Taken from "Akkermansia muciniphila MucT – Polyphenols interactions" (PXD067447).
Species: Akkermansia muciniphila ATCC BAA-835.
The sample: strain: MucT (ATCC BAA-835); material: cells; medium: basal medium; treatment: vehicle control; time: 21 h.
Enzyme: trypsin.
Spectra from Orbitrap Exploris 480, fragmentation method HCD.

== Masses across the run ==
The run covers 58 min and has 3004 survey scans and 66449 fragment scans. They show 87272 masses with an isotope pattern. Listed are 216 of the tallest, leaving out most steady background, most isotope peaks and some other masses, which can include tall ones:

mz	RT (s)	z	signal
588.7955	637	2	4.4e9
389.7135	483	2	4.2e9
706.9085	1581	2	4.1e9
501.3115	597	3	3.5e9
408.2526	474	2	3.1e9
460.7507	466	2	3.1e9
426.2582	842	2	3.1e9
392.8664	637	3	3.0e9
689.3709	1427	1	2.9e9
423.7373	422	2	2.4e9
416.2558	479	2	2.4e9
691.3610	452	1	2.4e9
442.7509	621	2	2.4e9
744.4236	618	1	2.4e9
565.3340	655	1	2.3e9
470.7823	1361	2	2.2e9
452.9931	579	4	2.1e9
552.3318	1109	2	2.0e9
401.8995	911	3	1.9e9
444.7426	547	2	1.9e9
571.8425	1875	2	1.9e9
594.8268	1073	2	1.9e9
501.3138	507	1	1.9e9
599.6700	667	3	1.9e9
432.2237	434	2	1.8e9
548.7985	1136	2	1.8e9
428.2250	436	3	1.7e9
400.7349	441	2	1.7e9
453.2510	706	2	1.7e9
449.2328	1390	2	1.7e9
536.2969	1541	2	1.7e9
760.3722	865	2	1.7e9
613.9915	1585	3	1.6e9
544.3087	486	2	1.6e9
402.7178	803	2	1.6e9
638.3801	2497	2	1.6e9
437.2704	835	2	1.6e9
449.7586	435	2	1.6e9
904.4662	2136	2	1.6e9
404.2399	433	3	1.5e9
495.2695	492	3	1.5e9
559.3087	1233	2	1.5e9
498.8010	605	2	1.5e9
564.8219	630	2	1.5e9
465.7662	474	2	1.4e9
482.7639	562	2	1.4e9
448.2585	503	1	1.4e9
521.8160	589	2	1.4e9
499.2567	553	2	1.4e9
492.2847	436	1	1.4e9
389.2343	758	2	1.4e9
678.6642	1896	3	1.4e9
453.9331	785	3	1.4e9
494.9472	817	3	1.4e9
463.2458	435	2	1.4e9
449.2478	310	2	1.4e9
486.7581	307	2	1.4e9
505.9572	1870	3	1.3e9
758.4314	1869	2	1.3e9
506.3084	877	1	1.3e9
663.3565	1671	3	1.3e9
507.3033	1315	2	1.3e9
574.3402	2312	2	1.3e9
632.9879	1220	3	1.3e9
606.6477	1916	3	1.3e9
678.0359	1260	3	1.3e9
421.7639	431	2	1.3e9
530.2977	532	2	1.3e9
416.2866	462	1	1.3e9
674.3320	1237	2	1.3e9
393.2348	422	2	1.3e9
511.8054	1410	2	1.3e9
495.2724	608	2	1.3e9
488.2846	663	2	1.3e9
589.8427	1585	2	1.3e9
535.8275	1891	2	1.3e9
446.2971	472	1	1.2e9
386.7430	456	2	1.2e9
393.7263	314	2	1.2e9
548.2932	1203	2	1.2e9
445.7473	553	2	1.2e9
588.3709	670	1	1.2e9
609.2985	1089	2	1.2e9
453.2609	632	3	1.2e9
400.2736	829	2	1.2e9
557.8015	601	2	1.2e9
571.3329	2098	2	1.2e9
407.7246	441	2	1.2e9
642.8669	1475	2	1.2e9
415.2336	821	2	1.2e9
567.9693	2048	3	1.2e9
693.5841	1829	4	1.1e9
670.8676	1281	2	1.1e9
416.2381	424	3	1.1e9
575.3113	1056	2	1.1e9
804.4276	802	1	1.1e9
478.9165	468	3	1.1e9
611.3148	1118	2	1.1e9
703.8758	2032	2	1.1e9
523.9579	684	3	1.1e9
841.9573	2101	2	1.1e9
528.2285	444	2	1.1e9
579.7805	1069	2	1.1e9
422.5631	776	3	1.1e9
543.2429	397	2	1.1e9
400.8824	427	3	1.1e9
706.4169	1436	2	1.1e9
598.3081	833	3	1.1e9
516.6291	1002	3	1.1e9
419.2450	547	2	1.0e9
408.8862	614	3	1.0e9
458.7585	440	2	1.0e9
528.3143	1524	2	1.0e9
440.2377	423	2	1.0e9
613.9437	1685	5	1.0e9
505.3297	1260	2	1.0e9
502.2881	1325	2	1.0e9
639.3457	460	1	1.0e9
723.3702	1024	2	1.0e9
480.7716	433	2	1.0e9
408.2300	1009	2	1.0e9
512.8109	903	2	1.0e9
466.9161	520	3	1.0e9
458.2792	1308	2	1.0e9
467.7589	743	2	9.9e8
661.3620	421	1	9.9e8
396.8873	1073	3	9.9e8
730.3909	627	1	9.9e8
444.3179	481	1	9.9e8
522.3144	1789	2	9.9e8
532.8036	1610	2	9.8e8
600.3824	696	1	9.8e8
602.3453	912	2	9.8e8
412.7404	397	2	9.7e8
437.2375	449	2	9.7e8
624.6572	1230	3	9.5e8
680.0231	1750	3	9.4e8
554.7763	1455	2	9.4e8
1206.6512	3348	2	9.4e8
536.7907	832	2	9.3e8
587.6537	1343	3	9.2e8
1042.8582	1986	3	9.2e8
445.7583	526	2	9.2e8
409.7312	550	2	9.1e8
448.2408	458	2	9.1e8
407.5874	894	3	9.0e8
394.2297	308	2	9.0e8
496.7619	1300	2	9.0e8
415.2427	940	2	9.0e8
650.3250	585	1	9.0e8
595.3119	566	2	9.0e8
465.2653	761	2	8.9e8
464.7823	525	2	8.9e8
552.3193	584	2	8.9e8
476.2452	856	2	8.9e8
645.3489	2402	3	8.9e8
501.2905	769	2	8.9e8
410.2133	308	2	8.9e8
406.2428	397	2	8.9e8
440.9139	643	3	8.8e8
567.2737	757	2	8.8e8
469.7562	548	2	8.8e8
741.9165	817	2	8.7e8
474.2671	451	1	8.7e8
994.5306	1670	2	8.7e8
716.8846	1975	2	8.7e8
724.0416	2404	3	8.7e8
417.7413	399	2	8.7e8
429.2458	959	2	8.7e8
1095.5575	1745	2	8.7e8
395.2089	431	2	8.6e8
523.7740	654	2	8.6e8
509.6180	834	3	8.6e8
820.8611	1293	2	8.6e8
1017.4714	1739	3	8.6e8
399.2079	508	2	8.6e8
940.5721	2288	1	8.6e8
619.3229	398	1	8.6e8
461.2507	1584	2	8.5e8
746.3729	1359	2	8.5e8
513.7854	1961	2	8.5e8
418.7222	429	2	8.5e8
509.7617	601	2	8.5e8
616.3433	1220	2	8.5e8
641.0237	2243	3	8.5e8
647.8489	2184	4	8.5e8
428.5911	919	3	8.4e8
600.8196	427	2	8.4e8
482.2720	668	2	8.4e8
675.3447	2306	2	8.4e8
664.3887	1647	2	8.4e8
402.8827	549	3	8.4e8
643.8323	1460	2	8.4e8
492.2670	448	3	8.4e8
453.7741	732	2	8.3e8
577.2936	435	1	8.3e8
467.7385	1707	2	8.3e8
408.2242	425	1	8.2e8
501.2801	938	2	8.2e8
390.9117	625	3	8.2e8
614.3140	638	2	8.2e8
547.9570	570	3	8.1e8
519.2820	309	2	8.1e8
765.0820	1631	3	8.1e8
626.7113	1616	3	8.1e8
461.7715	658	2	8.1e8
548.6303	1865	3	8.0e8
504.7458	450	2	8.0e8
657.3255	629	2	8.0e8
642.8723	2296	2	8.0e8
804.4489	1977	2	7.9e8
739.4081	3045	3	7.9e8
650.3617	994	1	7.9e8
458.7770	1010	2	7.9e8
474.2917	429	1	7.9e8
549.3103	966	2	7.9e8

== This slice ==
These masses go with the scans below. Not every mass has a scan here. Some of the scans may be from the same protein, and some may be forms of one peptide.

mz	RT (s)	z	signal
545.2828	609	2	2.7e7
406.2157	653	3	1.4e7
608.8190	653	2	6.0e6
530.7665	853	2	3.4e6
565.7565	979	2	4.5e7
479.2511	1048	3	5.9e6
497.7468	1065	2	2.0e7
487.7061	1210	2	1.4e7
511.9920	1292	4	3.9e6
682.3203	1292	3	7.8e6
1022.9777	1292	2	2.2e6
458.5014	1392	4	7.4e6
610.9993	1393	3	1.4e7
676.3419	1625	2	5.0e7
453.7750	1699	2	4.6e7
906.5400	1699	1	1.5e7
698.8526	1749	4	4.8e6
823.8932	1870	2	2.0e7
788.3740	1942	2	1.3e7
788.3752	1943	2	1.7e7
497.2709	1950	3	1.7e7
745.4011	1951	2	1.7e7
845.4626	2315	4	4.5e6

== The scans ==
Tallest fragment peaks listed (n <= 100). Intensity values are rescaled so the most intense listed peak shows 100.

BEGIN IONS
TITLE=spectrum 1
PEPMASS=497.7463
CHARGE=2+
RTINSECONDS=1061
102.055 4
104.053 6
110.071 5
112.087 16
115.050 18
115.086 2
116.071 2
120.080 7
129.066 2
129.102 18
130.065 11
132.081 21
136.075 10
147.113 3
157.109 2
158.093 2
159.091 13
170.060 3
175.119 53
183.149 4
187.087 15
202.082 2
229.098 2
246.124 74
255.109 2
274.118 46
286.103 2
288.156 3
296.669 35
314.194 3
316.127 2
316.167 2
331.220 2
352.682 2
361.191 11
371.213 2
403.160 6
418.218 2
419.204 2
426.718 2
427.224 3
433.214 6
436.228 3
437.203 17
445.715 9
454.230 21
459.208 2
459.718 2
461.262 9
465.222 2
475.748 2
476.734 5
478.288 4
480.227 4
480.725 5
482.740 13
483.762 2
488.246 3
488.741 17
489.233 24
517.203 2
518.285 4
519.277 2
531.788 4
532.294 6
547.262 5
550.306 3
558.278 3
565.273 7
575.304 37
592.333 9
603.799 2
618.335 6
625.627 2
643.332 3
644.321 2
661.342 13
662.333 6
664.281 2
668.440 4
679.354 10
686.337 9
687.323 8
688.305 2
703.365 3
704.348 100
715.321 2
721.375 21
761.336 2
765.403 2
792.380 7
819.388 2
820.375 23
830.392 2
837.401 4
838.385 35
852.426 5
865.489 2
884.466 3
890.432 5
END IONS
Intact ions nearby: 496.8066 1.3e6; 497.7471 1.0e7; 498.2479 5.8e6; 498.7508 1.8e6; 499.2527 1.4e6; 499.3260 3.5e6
Assigned peaks: 175.119 is y1+; 331.220 is y2+; 478.288 is y3+; 592.333 is y4+; 296.669 is y4++; 721.375 is y5+; 361.191 is y5++; 454.230 is y6++; 274.118 is b2+; 403.160 is b3+; 517.203 is b4+; 820.375 is b6+; 157.109 is y1-H2O+; 158.093 is y1-NH3+; 314.194 is y2-NH3+; 461.262 is y3-NH3+; 575.304 is y4-NH3+; 288.156 is y4-NH3++; 703.365 is y5-H2O+; 704.348 is y5-NH3+; 890.432 is y6-NH3+; 445.715 is y6-NH3++; 246.124 is a2+; 792.380 is a6+; 488.741 is precursor-H2O++; 489.233 is precursor-NH3++; 316.127 is internal WE; 418.218 is internal NFR; 547.262 is internal ENFR; 102.055 is imm E; 112.087 is imm R-NH3; 120.080 is imm F; 159.091 is imm W
Possible sequences:
1. SWENFRR | very strong
From: beta-N-acetylhexosaminidase (Amuc_2019, B2UP58)

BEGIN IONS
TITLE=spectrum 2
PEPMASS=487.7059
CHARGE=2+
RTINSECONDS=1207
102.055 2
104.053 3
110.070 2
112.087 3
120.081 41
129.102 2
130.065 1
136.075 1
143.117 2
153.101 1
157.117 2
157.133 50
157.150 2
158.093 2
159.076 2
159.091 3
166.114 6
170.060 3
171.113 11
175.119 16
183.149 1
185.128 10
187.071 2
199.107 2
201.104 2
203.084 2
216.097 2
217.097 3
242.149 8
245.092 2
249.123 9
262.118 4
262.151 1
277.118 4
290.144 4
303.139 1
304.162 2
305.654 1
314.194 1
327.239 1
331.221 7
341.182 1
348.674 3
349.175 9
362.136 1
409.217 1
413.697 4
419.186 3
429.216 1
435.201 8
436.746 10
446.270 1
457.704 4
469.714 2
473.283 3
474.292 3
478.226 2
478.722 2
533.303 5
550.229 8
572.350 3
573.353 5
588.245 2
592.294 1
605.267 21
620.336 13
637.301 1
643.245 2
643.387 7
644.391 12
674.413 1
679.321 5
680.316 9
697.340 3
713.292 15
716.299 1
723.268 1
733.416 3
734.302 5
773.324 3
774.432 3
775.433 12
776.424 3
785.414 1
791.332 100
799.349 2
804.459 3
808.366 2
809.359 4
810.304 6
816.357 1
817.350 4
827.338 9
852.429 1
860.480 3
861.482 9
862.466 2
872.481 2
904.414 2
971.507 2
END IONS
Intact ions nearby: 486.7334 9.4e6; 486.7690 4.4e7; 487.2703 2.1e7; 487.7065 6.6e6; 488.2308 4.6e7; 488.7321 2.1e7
Assigned peaks: 175.119 is y1+; 304.162 is y2+; 435.201 is y3+; 550.229 is y4+; 713.292 is y5+; 827.338 is y6+; 262.118 is b2+; 158.093 is y1-NH3+; 810.304 is y6-NH3+; 245.092 is b2-NH3+; 102.055 is imm E; 104.053 is imm M; 112.087 is imm R-NH3; 120.081 is imm F; 136.075 is imm Y
Possible sequences:
1. FNYDMER | very strong
From: beta-N-acetylhexosaminidase (Amuc_2019, B2UP58)
Probably co-isolated: AIGEWEDR (2+), giving 185.128 is b2+; 242.149 is b3+; 290.144 is y2+; 419.186 is y3+; 605.267 is y4+; 791.332 is y6+; 904.414 is y7+

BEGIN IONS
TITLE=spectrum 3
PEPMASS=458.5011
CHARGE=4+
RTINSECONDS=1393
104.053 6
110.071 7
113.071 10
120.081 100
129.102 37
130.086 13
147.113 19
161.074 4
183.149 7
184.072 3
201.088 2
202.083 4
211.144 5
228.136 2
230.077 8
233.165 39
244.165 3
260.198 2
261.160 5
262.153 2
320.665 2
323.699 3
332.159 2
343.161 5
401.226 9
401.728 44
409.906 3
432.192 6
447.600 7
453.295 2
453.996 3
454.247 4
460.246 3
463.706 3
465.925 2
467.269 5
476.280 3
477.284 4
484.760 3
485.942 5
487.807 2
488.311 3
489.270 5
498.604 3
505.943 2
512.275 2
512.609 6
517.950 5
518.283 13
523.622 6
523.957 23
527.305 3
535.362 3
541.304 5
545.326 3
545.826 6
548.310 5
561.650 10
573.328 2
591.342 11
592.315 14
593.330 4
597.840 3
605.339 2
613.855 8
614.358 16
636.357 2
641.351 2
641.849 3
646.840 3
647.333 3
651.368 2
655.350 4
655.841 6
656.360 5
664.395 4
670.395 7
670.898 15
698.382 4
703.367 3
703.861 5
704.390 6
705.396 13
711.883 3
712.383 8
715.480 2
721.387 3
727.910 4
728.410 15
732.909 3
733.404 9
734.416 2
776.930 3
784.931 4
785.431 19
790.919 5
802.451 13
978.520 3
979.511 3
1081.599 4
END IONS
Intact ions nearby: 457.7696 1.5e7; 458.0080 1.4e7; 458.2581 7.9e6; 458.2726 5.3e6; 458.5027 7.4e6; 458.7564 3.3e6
Assigned peaks: 147.113 is y1+; 535.362 is y4+; 453.295 is y7++; 467.269 is y11+++; 548.310 is y13+++; 432.192 is b4+; 463.706 is b8++; 129.102 is y1-H2O+; 130.086 is y1-NH3+; 323.699 is y5-H2O++; 573.328 is y9-H2O++; 161.074 is a2+; 453.996 is precursor-H2O++++; 454.247 is precursor-NH3++++; 104.053 is imm M; 110.071 is imm H; 120.081 is imm F
Possible sequences:
1. GMKDVHEELKEFIKK | strong
From: beta-N-acetylhexosaminidase (Amuc_2019, B2UP58)

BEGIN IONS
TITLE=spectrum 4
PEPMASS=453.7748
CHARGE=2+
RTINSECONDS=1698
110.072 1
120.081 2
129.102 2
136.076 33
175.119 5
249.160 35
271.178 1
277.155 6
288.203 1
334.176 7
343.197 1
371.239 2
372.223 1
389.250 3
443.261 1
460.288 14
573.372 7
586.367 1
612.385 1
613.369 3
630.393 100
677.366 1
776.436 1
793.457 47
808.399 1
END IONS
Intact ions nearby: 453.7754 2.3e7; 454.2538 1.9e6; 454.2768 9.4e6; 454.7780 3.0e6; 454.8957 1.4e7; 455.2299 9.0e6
Assigned peaks: 175.119 is y1+; 288.203 is y2+; 389.250 is y3+; 460.288 is y4+; 573.372 is y5+; 630.393 is y6+; 793.457 is y7+; 277.155 is b2+; 334.176 is b3+; 271.178 is y2-NH3+; 371.239 is y3-H2O+; 372.223 is y3-NH3+; 443.261 is y4-NH3+; 612.385 is y6-H2O+; 613.369 is y6-NH3+; 776.436 is y7-NH3+; 249.160 is a2+; 343.197 is internal GLAT; 136.076 is imm Y
Possible sequences:
1. IYGLATLR | very strong
From: beta-N-acetylhexosaminidase (Amuc_2019, B2UP58)

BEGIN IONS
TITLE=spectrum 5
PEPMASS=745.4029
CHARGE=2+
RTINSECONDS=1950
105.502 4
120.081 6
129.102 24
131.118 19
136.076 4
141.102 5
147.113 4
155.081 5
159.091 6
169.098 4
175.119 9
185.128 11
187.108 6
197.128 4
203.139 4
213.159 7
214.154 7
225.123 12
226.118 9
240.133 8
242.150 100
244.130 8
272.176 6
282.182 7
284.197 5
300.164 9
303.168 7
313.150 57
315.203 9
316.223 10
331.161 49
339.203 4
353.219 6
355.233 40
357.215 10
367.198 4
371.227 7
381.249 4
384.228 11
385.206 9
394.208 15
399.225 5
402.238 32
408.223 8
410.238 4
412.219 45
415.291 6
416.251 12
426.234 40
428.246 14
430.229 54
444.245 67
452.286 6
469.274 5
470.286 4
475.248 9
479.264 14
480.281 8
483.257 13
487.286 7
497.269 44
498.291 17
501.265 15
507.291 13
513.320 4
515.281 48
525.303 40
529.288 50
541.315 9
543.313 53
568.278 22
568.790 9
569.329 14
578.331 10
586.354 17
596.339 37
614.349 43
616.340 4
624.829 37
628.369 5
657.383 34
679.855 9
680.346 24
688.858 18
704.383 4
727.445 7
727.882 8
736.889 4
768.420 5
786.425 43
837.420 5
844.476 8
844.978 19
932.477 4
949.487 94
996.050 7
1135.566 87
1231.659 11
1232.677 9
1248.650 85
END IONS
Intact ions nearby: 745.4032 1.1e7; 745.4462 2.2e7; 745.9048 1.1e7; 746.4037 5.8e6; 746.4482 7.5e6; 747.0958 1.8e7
Assigned peaks: 175.119 is y1+; 529.288 is y4+; 657.383 is y5+; 786.425 is y6+; 949.487 is y7+; 475.248 is y7++; 1135.566 is y8+; 1248.650 is y9+; 624.829 is y9++; 688.858 is y10++; 242.150 is b2+; 355.233 is b3+; 541.315 is b4+; 704.383 is b5+; 768.420 is y6-H2O+; 385.206 is y6-NH3++; 679.855 is y10-H2O++; 680.346 is y10-NH3++; 225.123 is b2-NH3+; 214.154 is a2+; 513.320 is a4+; 736.889 is precursor-NH3++; 136.076 is imm Y; 159.091 is imm W
Possible sequences:
1. IQLWYEKPWAR | very strong
From: beta-N-acetylhexosaminidase (Amuc_2019, B2UP58)

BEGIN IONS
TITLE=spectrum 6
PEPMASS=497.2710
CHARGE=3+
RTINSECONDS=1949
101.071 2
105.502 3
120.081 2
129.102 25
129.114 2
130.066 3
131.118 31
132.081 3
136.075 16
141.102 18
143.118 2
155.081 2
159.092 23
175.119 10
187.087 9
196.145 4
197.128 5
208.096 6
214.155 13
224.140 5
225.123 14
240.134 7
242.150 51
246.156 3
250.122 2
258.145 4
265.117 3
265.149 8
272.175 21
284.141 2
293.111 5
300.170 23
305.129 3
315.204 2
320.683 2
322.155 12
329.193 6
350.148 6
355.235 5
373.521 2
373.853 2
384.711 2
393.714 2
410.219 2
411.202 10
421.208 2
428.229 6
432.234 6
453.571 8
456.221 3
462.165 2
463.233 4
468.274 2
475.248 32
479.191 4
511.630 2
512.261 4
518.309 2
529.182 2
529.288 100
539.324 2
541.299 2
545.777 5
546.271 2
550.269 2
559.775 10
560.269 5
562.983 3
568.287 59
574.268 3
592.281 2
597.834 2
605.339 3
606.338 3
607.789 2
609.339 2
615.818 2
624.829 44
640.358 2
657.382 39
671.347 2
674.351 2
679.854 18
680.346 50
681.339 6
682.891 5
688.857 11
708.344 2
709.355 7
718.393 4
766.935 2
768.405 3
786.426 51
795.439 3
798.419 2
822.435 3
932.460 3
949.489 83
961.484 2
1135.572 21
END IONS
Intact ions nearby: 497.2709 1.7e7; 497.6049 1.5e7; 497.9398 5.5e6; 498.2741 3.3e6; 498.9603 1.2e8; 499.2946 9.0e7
The same neutral mass as scan 5, in a different charge state and at about the same time. Shared peaks include scan 5's y4+, y5+, y6+, y7+, y7++, y8+, y9++ and y10++.
Assigned peaks: 175.119 is y1+; 246.156 is y2+; 432.234 is y3+; 529.288 is y4+; 265.149 is y4++; 657.382 is y5+; 329.193 is y5++; 786.426 is y6+; 393.714 is y6++; 949.489 is y7+; 475.248 is y7++; 1135.572 is y8+; 568.287 is y8++; 624.829 is y9++; 688.857 is y10++; 242.150 is b2+; 355.235 is b3+; 512.261 is y4-NH3+; 640.358 is y5-NH3+; 320.683 is y5-NH3++; 384.711 is y6-H2O++; 932.460 is y7-NH3+; 559.775 is y8-NH3++; 615.818 is y9-H2O++; 679.854 is y10-H2O++; 680.346 is y10-NH3++; 224.140 is b2-H2O+; 225.123 is b2-NH3+; 214.155 is a2+; 240.134 is internal EK-H2O; 258.145 is internal EK; 265.117 is internal YE-CO; 272.175 is internal LW-CO; 284.141 is internal PW; 293.111 is internal YE; 300.170 is internal LW; 322.155 is internal WY-CO; 350.148 is internal WY; 421.208 is internal YEK; 428.229 is internal QLW; 463.233 is internal LWY; 479.191 is internal WYE; 101.071 is imm Q; 129.114 is imm R; 136.075 is imm Y; 159.092 is imm W
Possible sequences:
1. IQLWYEKPWAR | very strong
From: beta-N-acetylhexosaminidase (Amuc_2019, B2UP58)

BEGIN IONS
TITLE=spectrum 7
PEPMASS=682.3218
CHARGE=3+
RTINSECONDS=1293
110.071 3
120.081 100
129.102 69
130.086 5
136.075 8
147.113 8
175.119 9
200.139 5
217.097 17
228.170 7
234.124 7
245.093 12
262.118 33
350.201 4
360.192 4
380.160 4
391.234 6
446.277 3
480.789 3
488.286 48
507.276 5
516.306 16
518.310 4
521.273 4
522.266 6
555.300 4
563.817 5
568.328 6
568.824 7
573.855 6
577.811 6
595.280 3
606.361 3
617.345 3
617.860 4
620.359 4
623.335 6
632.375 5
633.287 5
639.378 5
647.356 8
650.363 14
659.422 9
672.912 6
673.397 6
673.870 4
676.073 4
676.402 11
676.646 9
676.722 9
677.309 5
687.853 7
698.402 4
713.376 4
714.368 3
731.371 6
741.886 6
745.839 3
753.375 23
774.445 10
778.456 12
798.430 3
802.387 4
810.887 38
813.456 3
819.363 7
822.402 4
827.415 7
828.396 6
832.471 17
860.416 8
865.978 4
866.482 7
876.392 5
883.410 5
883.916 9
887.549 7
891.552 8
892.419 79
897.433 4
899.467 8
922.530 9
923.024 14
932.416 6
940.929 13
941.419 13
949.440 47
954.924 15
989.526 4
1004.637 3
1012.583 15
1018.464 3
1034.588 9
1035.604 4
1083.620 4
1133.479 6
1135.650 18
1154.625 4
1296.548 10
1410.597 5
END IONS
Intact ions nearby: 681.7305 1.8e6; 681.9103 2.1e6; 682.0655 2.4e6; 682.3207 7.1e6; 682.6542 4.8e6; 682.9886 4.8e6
Assigned peaks: 147.113 is y1+; 391.234 is y3+; 488.286 is y4+; 731.371 is y6+; 860.416 is y7+; 623.335 is y10++; 687.853 is y11++; 753.375 is y12++; 810.887 is y13++; 892.419 is y14++; 595.280 is y14+++; 949.440 is y15++; 262.118 is b2+; 876.392 is b14++; 129.102 is y1-H2O+; 130.086 is y1-NH3+; 883.410 is y14-H2O++; 245.093 is b2-NH3+; 234.124 is a2+; 676.646 is precursor-NH3+++; 120.081 is imm F; 136.075 is imm Y; 883.916 is y14-H2O++ M+1
Possible sequences:
1. FNYDMERTKENEPPFK | very strong
From: beta-N-acetylhexosaminidase (Amuc_2019, B2UP58)

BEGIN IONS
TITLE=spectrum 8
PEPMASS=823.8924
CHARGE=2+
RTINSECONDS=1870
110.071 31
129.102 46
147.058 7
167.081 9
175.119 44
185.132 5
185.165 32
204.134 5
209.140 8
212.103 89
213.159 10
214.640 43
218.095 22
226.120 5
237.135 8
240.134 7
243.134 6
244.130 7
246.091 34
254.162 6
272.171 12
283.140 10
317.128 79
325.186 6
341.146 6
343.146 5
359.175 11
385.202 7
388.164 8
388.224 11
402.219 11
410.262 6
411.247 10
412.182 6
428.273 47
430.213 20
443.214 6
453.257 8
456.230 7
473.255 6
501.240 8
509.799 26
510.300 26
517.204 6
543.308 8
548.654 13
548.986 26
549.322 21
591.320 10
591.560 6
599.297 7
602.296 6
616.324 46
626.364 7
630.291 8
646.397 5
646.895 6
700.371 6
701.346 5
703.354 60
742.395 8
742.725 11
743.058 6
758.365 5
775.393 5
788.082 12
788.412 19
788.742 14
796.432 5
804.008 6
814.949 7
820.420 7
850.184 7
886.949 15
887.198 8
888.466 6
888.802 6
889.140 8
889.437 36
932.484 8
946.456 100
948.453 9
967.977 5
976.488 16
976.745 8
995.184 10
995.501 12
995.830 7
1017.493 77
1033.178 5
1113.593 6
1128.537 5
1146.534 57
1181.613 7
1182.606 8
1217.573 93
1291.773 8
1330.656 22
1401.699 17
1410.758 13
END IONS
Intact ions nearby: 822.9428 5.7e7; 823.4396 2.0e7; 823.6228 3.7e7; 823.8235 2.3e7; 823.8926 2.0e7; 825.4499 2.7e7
Assigned peaks: 175.119 is y1+; 616.324 is y5+; 703.354 is y6+; 889.437 is y7+; 946.456 is y8+; 1017.493 is y9+; 1146.534 is y10+; 1217.573 is y11+; 1330.656 is y12+; 1401.699 is y13+; 701.346 is y13++; 246.091 is b2+; 317.128 is b3+; 430.213 is b4+; 630.291 is b6+; 599.297 is y5-NH3+; 218.095 is a2+; 402.219 is a4+; 602.296 is a6+; 343.146 is internal PMN; 359.175 is internal C(+71.04)AI
Possible sequences:
1. AC(+71.04)AIAEAGWSPMNVR | moderate
From: beta-N-acetylhexosaminidase (Amuc_2019, B2UP58), if the peptide is right

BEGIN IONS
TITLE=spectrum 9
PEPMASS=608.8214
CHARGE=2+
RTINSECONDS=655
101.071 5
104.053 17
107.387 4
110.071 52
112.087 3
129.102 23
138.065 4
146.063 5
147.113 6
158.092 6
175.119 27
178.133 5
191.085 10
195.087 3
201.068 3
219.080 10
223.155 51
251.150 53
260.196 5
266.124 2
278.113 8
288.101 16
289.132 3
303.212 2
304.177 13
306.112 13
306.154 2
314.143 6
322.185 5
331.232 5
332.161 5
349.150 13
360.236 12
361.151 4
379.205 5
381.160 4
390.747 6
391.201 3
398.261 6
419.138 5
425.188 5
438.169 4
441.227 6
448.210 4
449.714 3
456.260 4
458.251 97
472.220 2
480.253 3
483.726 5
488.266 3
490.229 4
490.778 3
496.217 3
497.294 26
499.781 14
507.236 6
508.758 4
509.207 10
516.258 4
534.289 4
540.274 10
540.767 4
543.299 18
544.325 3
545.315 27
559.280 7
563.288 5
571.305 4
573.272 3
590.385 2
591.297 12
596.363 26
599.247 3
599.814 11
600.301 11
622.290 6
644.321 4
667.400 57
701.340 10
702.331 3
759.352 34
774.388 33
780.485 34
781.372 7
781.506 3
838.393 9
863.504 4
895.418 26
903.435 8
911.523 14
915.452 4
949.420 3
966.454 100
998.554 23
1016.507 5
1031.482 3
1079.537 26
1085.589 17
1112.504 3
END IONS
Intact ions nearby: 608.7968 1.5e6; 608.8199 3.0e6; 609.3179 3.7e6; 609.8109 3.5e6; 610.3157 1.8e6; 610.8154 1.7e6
Assigned peaks: 175.119 is y1+; 303.212 is y2+; 360.236 is y3+; 497.294 is y4+; 596.363 is y5+; 667.400 is y6+; 780.485 is y7+; 390.747 is y7++; 911.523 is y8+; 998.554 is y9+; 499.781 is y9++; 1085.589 is y10+; 543.299 is y10++; 219.080 is b2+; 306.112 is b3+; 158.092 is y1-NH3+; 490.778 is y9-H2O++; 534.289 is y10-H2O++; 201.068 is b2-H2O+; 288.101 is b3-H2O+; 419.138 is b4-H2O+; 702.331 is b7-H2O+; 191.085 is a2+; 599.814 is precursor-H2O++; 600.301 is precursor-NH3++; 104.053 is imm M; 110.071 is imm H; 112.087 is imm R-NH3
Possible sequences:
1. MSSMLAVHGKR | very strong
From: beta-N-acetylhexosaminidase (Amuc_2019, B2UP58)
Probably co-isolated: HLAGHQDPWR (2+), giving 251.150 is b2+; 322.185 is b3+; 458.251 is y3+; 701.340 is y5+; 759.352 is b7+; 838.393 is y6+; 895.418 is y7+; 966.454 is y8+; 1079.537 is y9+

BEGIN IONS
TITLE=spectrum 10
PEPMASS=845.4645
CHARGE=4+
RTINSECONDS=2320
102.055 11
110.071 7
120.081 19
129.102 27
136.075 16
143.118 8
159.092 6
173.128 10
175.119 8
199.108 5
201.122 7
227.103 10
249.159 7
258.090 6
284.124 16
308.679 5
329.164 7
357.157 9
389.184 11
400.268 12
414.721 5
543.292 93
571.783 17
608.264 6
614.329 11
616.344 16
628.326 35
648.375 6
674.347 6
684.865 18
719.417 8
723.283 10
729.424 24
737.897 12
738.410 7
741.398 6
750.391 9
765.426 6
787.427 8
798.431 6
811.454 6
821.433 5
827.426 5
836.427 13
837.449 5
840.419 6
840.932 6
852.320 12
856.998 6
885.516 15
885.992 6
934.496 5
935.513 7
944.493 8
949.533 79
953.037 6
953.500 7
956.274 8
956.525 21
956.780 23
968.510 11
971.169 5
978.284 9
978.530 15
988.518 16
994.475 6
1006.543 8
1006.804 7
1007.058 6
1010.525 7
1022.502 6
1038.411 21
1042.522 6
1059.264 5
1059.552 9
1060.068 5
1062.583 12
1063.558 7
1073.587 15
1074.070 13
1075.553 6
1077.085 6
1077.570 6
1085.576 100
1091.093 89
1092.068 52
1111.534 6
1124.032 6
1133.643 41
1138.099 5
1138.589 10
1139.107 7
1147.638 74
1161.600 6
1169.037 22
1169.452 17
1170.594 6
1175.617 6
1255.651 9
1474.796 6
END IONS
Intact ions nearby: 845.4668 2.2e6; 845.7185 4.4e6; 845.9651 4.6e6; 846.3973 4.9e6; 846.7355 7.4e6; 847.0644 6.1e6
Assigned peaks: 175.119 is y1+; 400.268 is y3+; 616.344 is y5+; 308.679 is y5++; 729.424 is y6+; 885.516 is y8+; 988.518 is y9+; 1085.576 is y10+; 543.292 is y10++; 741.398 is y14++; 856.998 is b15++; 949.533 is b17++; 1062.583 is b19++; 1091.093 is b20++; 1147.638 is b21++; 765.426 is b21+++; 1139.107 is b21-NH3++; 249.159 is a2+; 199.108 is internal PE-CO; 227.103 is internal PE; 258.090 is internal PCG; 284.124 is internal PEG; 357.157 is internal PCGV; 102.055 is imm E; 136.075 is imm Y
Possible sequences:
1. IYGLATLRQLRDQLAGQPEGIPCGVITDKPR | strong
From: beta-N-acetylhexosaminidase (Amuc_2019, B2UP58)

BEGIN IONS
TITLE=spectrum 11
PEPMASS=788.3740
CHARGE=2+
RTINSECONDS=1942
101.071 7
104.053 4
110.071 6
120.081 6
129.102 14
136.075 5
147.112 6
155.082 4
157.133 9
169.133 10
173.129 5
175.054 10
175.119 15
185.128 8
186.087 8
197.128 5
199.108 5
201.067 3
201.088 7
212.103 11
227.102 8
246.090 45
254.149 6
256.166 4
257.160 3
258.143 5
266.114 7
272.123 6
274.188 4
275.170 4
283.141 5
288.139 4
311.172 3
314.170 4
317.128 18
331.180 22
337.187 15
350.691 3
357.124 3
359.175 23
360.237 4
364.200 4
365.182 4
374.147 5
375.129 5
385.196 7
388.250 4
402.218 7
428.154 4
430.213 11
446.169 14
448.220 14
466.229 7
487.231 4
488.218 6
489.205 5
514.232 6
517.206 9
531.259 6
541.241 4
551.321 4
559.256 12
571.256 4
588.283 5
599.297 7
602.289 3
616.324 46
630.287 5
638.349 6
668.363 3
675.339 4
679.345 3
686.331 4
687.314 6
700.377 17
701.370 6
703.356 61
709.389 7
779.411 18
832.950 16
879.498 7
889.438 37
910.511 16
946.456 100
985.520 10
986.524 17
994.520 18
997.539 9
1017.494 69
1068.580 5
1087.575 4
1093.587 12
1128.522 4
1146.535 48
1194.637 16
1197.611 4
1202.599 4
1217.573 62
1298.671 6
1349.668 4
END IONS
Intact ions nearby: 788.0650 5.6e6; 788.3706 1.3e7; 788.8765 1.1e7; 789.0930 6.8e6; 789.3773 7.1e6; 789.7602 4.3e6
Assigned peaks: 175.119 is y1+; 274.188 is y2+; 616.324 is y5+; 703.356 is y6+; 889.438 is y7+; 946.456 is y8+; 1017.494 is y9+; 1146.535 is y10+; 1217.573 is y11+; 175.054 is b2+; 246.090 is b3+; 359.175 is b4+; 430.213 is b5+; 559.256 is b6+; 630.287 is b7+; 687.314 is b8+; 257.160 is y2-NH3+; 599.297 is y5-NH3+; 686.331 is y6-NH3+; 1128.522 is y10-H2O+; 541.241 is b6-H2O+; 331.180 is a4+; 402.218 is a5+; 531.259 is a6+; 157.133 is internal AI-CO; 185.128 is internal AI; 201.088 is internal AE; 256.166 is internal AIA; 272.123 is internal AEA; 288.139 is internal CAI; 314.170 is internal IAE; 104.053 is imm M
Possible sequences:
1. ACAIAEAGWSPMNVR | very strong
From: beta-N-acetylhexosaminidase (Amuc_2019, B2UP58)

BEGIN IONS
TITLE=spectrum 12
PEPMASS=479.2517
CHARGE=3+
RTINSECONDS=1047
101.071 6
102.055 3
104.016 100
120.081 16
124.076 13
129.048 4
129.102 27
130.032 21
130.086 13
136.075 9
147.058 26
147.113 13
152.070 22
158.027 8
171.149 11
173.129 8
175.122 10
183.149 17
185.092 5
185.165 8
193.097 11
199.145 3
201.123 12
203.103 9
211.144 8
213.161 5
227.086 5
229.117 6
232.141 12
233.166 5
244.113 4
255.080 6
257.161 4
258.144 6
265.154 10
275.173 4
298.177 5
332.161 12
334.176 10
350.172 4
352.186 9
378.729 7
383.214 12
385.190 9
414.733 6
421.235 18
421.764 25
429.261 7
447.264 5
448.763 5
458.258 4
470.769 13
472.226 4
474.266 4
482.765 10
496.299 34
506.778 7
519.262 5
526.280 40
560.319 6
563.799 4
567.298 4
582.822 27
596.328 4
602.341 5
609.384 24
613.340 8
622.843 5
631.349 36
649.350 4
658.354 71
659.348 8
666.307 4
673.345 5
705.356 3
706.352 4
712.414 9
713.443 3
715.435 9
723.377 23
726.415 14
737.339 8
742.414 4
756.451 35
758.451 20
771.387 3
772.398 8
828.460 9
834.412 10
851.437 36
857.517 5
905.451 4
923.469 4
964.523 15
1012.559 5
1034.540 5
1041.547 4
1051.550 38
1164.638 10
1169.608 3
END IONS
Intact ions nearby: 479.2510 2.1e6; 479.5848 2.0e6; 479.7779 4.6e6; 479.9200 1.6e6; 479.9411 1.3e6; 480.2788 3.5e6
Assigned peaks: 147.113 is y1+; 275.173 is y2+; 560.319 is y4+; 723.377 is y5+; 851.437 is y6+; 964.523 is y7+; 482.765 is y7++; 1051.550 is y8+; 526.280 is y8++; 1164.638 is y9+; 582.822 is y9++; 631.349 is y10++; 421.235 is y10+++; 385.190 is b3+; 472.226 is b4+; 129.102 is y1-H2O+; 130.086 is y1-NH3+; 257.161 is y2-H2O+; 258.144 is y2-NH3+; 706.352 is y5-NH3+; 834.412 is y6-NH3+; 567.298 is b5-H2O+; 147.058 is a1+; 244.113 is a2+; 298.177 is internal PLS; 101.071 is imm Q; 102.055 is imm E; 136.075 is imm Y
Possible sequences:
1. C(+71.04)PLSIQYREQK | strong
From: beta-N-acetylhexosaminidase (Amuc_2019, B2UP58)

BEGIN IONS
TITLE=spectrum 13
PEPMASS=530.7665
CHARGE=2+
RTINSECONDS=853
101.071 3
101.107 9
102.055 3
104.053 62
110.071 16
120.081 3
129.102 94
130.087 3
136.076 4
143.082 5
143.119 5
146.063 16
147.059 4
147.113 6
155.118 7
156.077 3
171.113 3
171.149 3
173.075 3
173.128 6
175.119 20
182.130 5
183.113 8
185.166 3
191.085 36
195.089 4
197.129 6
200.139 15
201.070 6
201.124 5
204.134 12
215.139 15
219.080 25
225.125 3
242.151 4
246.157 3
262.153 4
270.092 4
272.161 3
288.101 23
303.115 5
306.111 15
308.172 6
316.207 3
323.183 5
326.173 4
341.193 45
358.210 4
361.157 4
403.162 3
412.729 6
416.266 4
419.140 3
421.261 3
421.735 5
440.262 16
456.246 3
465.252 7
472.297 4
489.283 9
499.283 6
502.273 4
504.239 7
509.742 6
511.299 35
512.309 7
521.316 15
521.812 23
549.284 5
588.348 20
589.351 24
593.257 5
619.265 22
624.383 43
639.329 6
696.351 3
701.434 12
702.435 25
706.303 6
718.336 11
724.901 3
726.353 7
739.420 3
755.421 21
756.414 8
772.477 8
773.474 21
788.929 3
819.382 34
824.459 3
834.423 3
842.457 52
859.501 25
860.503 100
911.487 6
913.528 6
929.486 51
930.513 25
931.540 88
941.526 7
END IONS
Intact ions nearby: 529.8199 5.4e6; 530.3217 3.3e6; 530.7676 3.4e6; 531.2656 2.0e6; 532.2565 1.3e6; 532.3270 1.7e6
Relative to scan 9, this peptide measures about 156.11 Da lighter. Recurring here: scan 9's b2+ and b3+. Shifted by that mass: scan 9's y4+ to 341.193 (y3+ here), y5+ to 440.262 (y4+ here), y6+ to 511.299 (y5+ here), y7+ to 624.383 (y6+ here), y8+ to 755.421 (y7+ here).
Assigned peaks: 147.113 is y1+; 204.134 is y2+; 341.193 is y3+; 440.262 is y4+; 511.299 is y5+; 624.383 is y6+; 755.421 is y7+; 842.457 is y8+; 421.735 is y8++; 929.486 is y9+; 465.252 is y9++; 219.080 is b2+; 306.111 is b3+; 129.102 is y1-H2O+; 130.087 is y1-NH3+; 323.183 is y3-H2O+; 412.729 is y8-H2O++; 456.246 is y9-H2O++; 201.070 is b2-H2O+; 288.101 is b3-H2O+; 419.140 is b4-H2O+; 191.085 is a2+; 308.172 is internal AVH; 101.107 is imm K; 104.053 is imm M; 110.071 is imm H
Possible sequences:
1. MSSMLAVHGK | very strong
From: beta-N-acetylhexosaminidase (Amuc_2019, B2UP58)
Probably co-isolated: KASAIVNLSR (2+), giving 175.119 is y1+; 200.139 is b2+; 262.153 is y2+; 358.210 is b4+; 588.348 is y5+; 701.434 is y6+; 859.501 is y8+

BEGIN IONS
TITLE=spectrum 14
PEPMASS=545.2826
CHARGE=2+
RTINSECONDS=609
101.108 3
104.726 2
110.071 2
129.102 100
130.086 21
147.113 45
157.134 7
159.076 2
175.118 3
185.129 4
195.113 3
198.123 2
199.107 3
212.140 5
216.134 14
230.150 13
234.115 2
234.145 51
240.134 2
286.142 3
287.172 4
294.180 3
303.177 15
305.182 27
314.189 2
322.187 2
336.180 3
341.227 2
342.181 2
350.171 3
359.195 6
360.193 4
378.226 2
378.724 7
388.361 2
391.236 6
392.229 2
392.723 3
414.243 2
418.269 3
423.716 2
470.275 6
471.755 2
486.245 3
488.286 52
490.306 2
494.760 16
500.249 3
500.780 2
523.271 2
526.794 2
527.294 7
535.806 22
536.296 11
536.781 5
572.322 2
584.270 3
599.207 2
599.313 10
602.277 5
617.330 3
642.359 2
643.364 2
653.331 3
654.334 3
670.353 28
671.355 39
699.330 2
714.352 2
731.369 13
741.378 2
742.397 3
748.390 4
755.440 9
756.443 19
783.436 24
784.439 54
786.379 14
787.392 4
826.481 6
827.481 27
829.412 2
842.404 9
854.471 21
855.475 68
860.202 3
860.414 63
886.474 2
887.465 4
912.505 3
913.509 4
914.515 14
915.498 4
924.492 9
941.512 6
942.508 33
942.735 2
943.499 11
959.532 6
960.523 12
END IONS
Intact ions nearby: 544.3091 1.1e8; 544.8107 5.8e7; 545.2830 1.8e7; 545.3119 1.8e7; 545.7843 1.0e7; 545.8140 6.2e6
Compared with scan 7, the neutral mass is about 955.39 Da lighter. The peaks in common include scan 7's y1+, y3+, y4+, y6+ and y7+.
Assigned peaks: 147.113 is y1+; 294.180 is y2+; 391.236 is y3+; 488.286 is y4+; 617.330 is y5+; 731.369 is y6+; 860.414 is y7+; 494.760 is y8++; 230.150 is b2+; 359.195 is b3+; 602.277 is b5+; 699.330 is b6+; 350.171 is b6++; 129.102 is y1-H2O+; 130.086 is y1-NH3+; 599.313 is y5-H2O+; 714.352 is y6-NH3+; 842.404 is y7-H2O+; 486.245 is y8-NH3++; 212.140 is b2-H2O+; 584.270 is b5-H2O+; 342.181 is internal PPF; 101.108 is imm K
Possible sequences:
1. TKENEPPFK | very strong
From: beta-N-acetylhexosaminidase (Amuc_2019, B2UP58)
Probably co-isolated: ALREEAIASK (2+), giving 185.129 is b2+; 234.145 is y2+; 305.182 is y3+; 341.227 is b3+; 418.269 is y4+; 470.275 is b4+; 670.353 is b6+; 783.436 is b7+; 854.471 is b8+

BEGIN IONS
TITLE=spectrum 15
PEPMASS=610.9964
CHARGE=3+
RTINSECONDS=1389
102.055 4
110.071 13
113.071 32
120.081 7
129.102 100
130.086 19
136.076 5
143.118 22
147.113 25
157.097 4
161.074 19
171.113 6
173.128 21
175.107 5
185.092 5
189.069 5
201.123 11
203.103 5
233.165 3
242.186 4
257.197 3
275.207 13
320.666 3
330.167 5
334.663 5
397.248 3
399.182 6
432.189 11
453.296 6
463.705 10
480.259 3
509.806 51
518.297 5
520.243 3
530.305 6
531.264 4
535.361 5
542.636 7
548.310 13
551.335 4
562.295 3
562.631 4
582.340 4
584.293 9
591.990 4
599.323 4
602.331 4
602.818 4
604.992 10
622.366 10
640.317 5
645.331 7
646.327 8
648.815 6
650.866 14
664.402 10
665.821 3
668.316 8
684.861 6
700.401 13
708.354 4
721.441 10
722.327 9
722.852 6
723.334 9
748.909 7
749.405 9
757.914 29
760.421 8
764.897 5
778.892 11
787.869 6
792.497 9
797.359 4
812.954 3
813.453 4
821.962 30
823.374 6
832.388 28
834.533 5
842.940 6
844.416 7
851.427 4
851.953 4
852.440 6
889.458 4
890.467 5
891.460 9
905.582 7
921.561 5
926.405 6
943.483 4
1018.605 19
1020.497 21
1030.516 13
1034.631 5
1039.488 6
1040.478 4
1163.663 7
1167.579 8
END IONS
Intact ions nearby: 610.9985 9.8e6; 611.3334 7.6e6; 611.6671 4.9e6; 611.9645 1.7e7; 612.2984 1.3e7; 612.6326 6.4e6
Same neutral mass as scan 3, at another charge and at about the same time. Recurring here: scan 3's b4+, b8++, y1+, y4+, y7++ and y13+++.
Assigned peaks: 147.113 is y1+; 275.207 is y2+; 535.361 is y4+; 664.402 is y5+; 792.497 is y6+; 905.582 is y7+; 453.296 is y7++; 1034.631 is y8+; 1163.663 is y9+; 582.340 is y9++; 650.866 is y10++; 700.401 is y11++; 757.914 is y12++; 821.962 is y13++; 548.310 is y13+++; 591.990 is y14+++; 189.069 is b2+; 432.189 is b4+; 531.264 is b5+; 668.316 is b6+; 334.663 is b6++; 797.359 is b7+; 399.182 is b7++; 926.405 is b8+; 463.705 is b8++; 1039.488 is b9+; 520.243 is b9++; 1167.579 is b10+; 584.293 is b10++; 648.815 is b11++; 778.892 is b13++; 842.940 is b14++; 129.102 is y1-H2O+; 130.086 is y1-NH3+; 257.197 is y2-H2O+; 748.909 is y12-H2O++; 749.405 is y12-NH3++; 812.954 is y13-H2O++; 813.453 is y13-NH3++; 161.074 is a2+; 604.992 is precursor-H2O+++; 480.259 is internal KDVH; 518.297 is internal LKEF; 102.055 is imm E; 110.071 is imm H; 120.081 is imm F
Possible sequences:
1. GMKDVHEELKEFIKK | very strong
From: beta-N-acetylhexosaminidase (Amuc_2019, B2UP58)
Probably co-isolated: TVEMLDGVQAR (2+), giving 201.123 is b2+; 330.167 is b3+; 530.305 is y5+; 645.331 is y6+; 889.458 is y8+

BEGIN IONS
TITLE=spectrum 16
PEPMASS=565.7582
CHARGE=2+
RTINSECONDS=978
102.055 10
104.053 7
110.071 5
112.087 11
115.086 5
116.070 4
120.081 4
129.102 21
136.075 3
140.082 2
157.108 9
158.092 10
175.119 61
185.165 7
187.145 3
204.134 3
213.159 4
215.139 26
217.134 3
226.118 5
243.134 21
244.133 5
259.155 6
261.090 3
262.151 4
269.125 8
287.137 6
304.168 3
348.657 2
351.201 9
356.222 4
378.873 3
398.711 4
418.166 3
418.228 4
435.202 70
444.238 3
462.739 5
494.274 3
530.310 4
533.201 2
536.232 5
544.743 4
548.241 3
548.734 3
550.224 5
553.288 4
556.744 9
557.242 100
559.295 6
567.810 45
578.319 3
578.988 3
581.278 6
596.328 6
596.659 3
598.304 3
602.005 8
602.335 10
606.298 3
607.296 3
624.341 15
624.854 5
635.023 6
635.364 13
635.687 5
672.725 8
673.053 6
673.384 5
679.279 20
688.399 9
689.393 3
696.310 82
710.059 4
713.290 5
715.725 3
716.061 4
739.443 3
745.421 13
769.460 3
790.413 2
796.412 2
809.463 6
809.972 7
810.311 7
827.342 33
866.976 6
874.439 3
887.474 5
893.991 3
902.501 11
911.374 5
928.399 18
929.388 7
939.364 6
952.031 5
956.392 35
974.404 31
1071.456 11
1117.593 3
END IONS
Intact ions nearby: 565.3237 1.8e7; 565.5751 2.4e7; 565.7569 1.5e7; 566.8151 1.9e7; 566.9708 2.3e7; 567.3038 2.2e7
Relative to scan 2, this peptide measures about 156.10 Da heavier. Recurring here: that scan's y1+, y3+, y4+ and y5+.
Assigned peaks: 175.119 is y1+; 435.202 is y3+; 550.224 is y4+; 713.290 is y5+; 974.404 is y7+; 581.278 is b4+; 696.310 is b5+; 348.657 is b5++; 827.342 is b6+; 956.392 is b7+; 157.108 is y1-H2O+; 158.092 is y1-NH3+; 287.137 is y2-NH3+; 533.201 is y4-NH3+; 679.279 is b5-NH3+; 939.364 is b7-NH3+; 553.288 is a4+; 928.399 is a7+; 556.744 is precursor-H2O++; 557.242 is precursor-NH3++; 261.090 is internal ME; 102.055 is imm E; 104.053 is imm M; 112.087 is imm R-NH3; 120.081 is imm F; 136.075 is imm Y
Possible sequences:
1. RFNYDMER | very strong
From: beta-N-acetylhexosaminidase (Amuc_2019, B2UP58)

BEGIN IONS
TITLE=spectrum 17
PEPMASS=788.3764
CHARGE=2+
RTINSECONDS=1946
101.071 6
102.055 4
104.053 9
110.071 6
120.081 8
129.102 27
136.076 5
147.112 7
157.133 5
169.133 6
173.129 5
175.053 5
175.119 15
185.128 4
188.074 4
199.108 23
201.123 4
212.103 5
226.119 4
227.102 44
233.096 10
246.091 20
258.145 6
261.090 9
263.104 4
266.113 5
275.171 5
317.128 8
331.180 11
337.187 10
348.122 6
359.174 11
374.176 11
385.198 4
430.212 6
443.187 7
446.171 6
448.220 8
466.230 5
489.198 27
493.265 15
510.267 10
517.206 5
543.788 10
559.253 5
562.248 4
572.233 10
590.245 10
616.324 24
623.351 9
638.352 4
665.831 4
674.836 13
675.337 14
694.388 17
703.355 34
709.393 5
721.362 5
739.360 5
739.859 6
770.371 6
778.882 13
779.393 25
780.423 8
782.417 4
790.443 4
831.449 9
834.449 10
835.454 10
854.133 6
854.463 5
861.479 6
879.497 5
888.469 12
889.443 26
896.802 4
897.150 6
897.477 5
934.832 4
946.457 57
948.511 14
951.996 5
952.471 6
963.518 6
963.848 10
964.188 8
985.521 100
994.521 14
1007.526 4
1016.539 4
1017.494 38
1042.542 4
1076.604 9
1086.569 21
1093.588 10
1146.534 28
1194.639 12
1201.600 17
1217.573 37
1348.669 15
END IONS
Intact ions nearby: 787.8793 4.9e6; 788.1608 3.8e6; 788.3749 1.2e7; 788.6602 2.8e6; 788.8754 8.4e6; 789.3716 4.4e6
Same precursor as scan 11 and at about the same time. Shared peaks include that scan's y1+, y5+, y6+, y7+, y8+, y9+, y10+ and y11+.
Assigned peaks: 175.119 is y1+; 616.324 is y5+; 703.355 is y6+; 889.443 is y7+; 946.457 is y8+; 1017.494 is y9+; 1146.534 is y10+; 1217.573 is y11+; 665.831 is y12++; 175.053 is b2+; 246.091 is b3+; 359.174 is b4+; 430.212 is b5+; 559.253 is b6+; 331.180 is a4+; 102.055 is imm E; 104.053 is imm M
Possible sequences:
1. ACAIAEAGWSPMNVR | very strong
From: beta-N-acetylhexosaminidase (Amuc_2019, B2UP58)

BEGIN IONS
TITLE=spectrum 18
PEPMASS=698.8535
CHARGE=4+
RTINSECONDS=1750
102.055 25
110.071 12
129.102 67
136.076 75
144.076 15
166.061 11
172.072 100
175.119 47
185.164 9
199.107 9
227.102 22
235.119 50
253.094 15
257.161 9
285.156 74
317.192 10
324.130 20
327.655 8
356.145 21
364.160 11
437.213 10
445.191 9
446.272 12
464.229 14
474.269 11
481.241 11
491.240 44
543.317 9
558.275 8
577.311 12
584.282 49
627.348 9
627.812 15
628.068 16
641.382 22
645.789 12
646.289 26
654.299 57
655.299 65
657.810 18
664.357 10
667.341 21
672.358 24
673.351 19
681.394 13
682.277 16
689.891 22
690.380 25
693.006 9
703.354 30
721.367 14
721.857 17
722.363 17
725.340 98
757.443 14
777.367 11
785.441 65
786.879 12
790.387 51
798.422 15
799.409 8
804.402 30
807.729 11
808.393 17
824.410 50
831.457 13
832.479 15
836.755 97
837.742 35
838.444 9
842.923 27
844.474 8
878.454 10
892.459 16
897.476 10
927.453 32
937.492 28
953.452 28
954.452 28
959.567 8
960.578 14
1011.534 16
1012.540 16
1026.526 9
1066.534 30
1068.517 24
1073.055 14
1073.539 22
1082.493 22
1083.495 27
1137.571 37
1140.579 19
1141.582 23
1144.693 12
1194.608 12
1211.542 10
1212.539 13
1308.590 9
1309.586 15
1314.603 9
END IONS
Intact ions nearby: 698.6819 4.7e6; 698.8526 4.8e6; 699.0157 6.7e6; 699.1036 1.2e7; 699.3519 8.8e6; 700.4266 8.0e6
Assigned peaks: 175.119 is y1+; 317.192 is y3+; 491.240 is y4+; 654.299 is y5+; 327.655 is y5++; 725.340 is y6+; 824.410 is y7+; 937.492 is y8+; 1066.534 is y9+; 897.476 is y15++; 1073.055 is y18++; 1137.571 is y19++; 804.402 is y20+++; 836.755 is y21+++; 627.812 is y21++++; 172.072 is b2+; 285.156 is b3+; 838.444 is y14-NH3++; 1211.542 is b11-NH3+; 144.076 is a2+; 257.161 is a3+; 324.130 is internal HEG; 364.160 is internal PHE; 102.055 is imm E; 110.071 is imm H; 136.076 is imm Y; 628.068 is y21++++ M+1; 1212.539 is b11-NH3+ M+1
Possible sequences:
1. NGIPHEGMYTKQELKELVAYC(+71.04)AAR | moderate
From: beta-N-acetylhexosaminidase (Amuc_2019, B2UP58), if the peptide is right

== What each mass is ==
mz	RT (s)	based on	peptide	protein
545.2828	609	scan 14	TKENEPPFK	beta-N-acetylhexosaminidase (B2UP58)
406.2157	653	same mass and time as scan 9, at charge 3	MSSMLAVHGKR	beta-N-acetylhexosaminidase (B2UP58)
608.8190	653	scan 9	MSSMLAVHGKR	beta-N-acetylhexosaminidase (B2UP58)
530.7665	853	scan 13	MSSMLAVHGK	beta-N-acetylhexosaminidase (B2UP58)
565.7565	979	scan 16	RFNYDMER	beta-N-acetylhexosaminidase (B2UP58)
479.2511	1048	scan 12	C(+71.04)PLSIQYREQK	beta-N-acetylhexosaminidase (B2UP58)
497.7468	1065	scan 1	SWENFRR	beta-N-acetylhexosaminidase (B2UP58)
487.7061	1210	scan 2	FNYDMER	beta-N-acetylhexosaminidase (B2UP58)
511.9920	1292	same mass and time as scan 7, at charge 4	FNYDMERTKENEPPFK	beta-N-acetylhexosaminidase (B2UP58)
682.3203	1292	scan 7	FNYDMERTKENEPPFK	beta-N-acetylhexosaminidase (B2UP58)
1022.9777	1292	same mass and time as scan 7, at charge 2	FNYDMERTKENEPPFK	beta-N-acetylhexosaminidase (B2UP58)
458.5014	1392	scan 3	GMKDVHEELKEFIKK	beta-N-acetylhexosaminidase (B2UP58)
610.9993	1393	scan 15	GMKDVHEELKEFIKK	beta-N-acetylhexosaminidase (B2UP58)
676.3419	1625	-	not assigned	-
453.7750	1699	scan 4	IYGLATLR	beta-N-acetylhexosaminidase (B2UP58)
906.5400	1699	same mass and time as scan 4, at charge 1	IYGLATLR	beta-N-acetylhexosaminidase (B2UP58)
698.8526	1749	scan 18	NGIPHEGMYTKQELKELVAYC(+71.04)AAR (uncertain)	beta-N-acetylhexosaminidase (B2UP58), if the peptide is right
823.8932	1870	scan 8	AC(+71.04)AIAEAGWSPMNVR (uncertain)	beta-N-acetylhexosaminidase (B2UP58), if the peptide is right
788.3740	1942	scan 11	ACAIAEAGWSPMNVR	beta-N-acetylhexosaminidase (B2UP58)
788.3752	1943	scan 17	ACAIAEAGWSPMNVR	beta-N-acetylhexosaminidase (B2UP58)
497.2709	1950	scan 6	IQLWYEKPWAR	beta-N-acetylhexosaminidase (B2UP58)
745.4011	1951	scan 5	IQLWYEKPWAR	beta-N-acetylhexosaminidase (B2UP58)
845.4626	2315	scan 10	IYGLATLRQLRDQLAGQPEGIPCGVITDKPR	beta-N-acetylhexosaminidase (B2UP58)

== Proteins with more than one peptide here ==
- Scans 1, 2, 3, 4, 5, 6, 7, 9, 10, 11, 12, 13, 14, 15, 16 and 17: 13 peptides of beta-N-acetylhexosaminidase (Amuc_2019, B2UP58). These scans cover residues 92-122, 301-348, 455-476 and 488-504 of its 504 residues. Scans 8 and 18 may belong here too.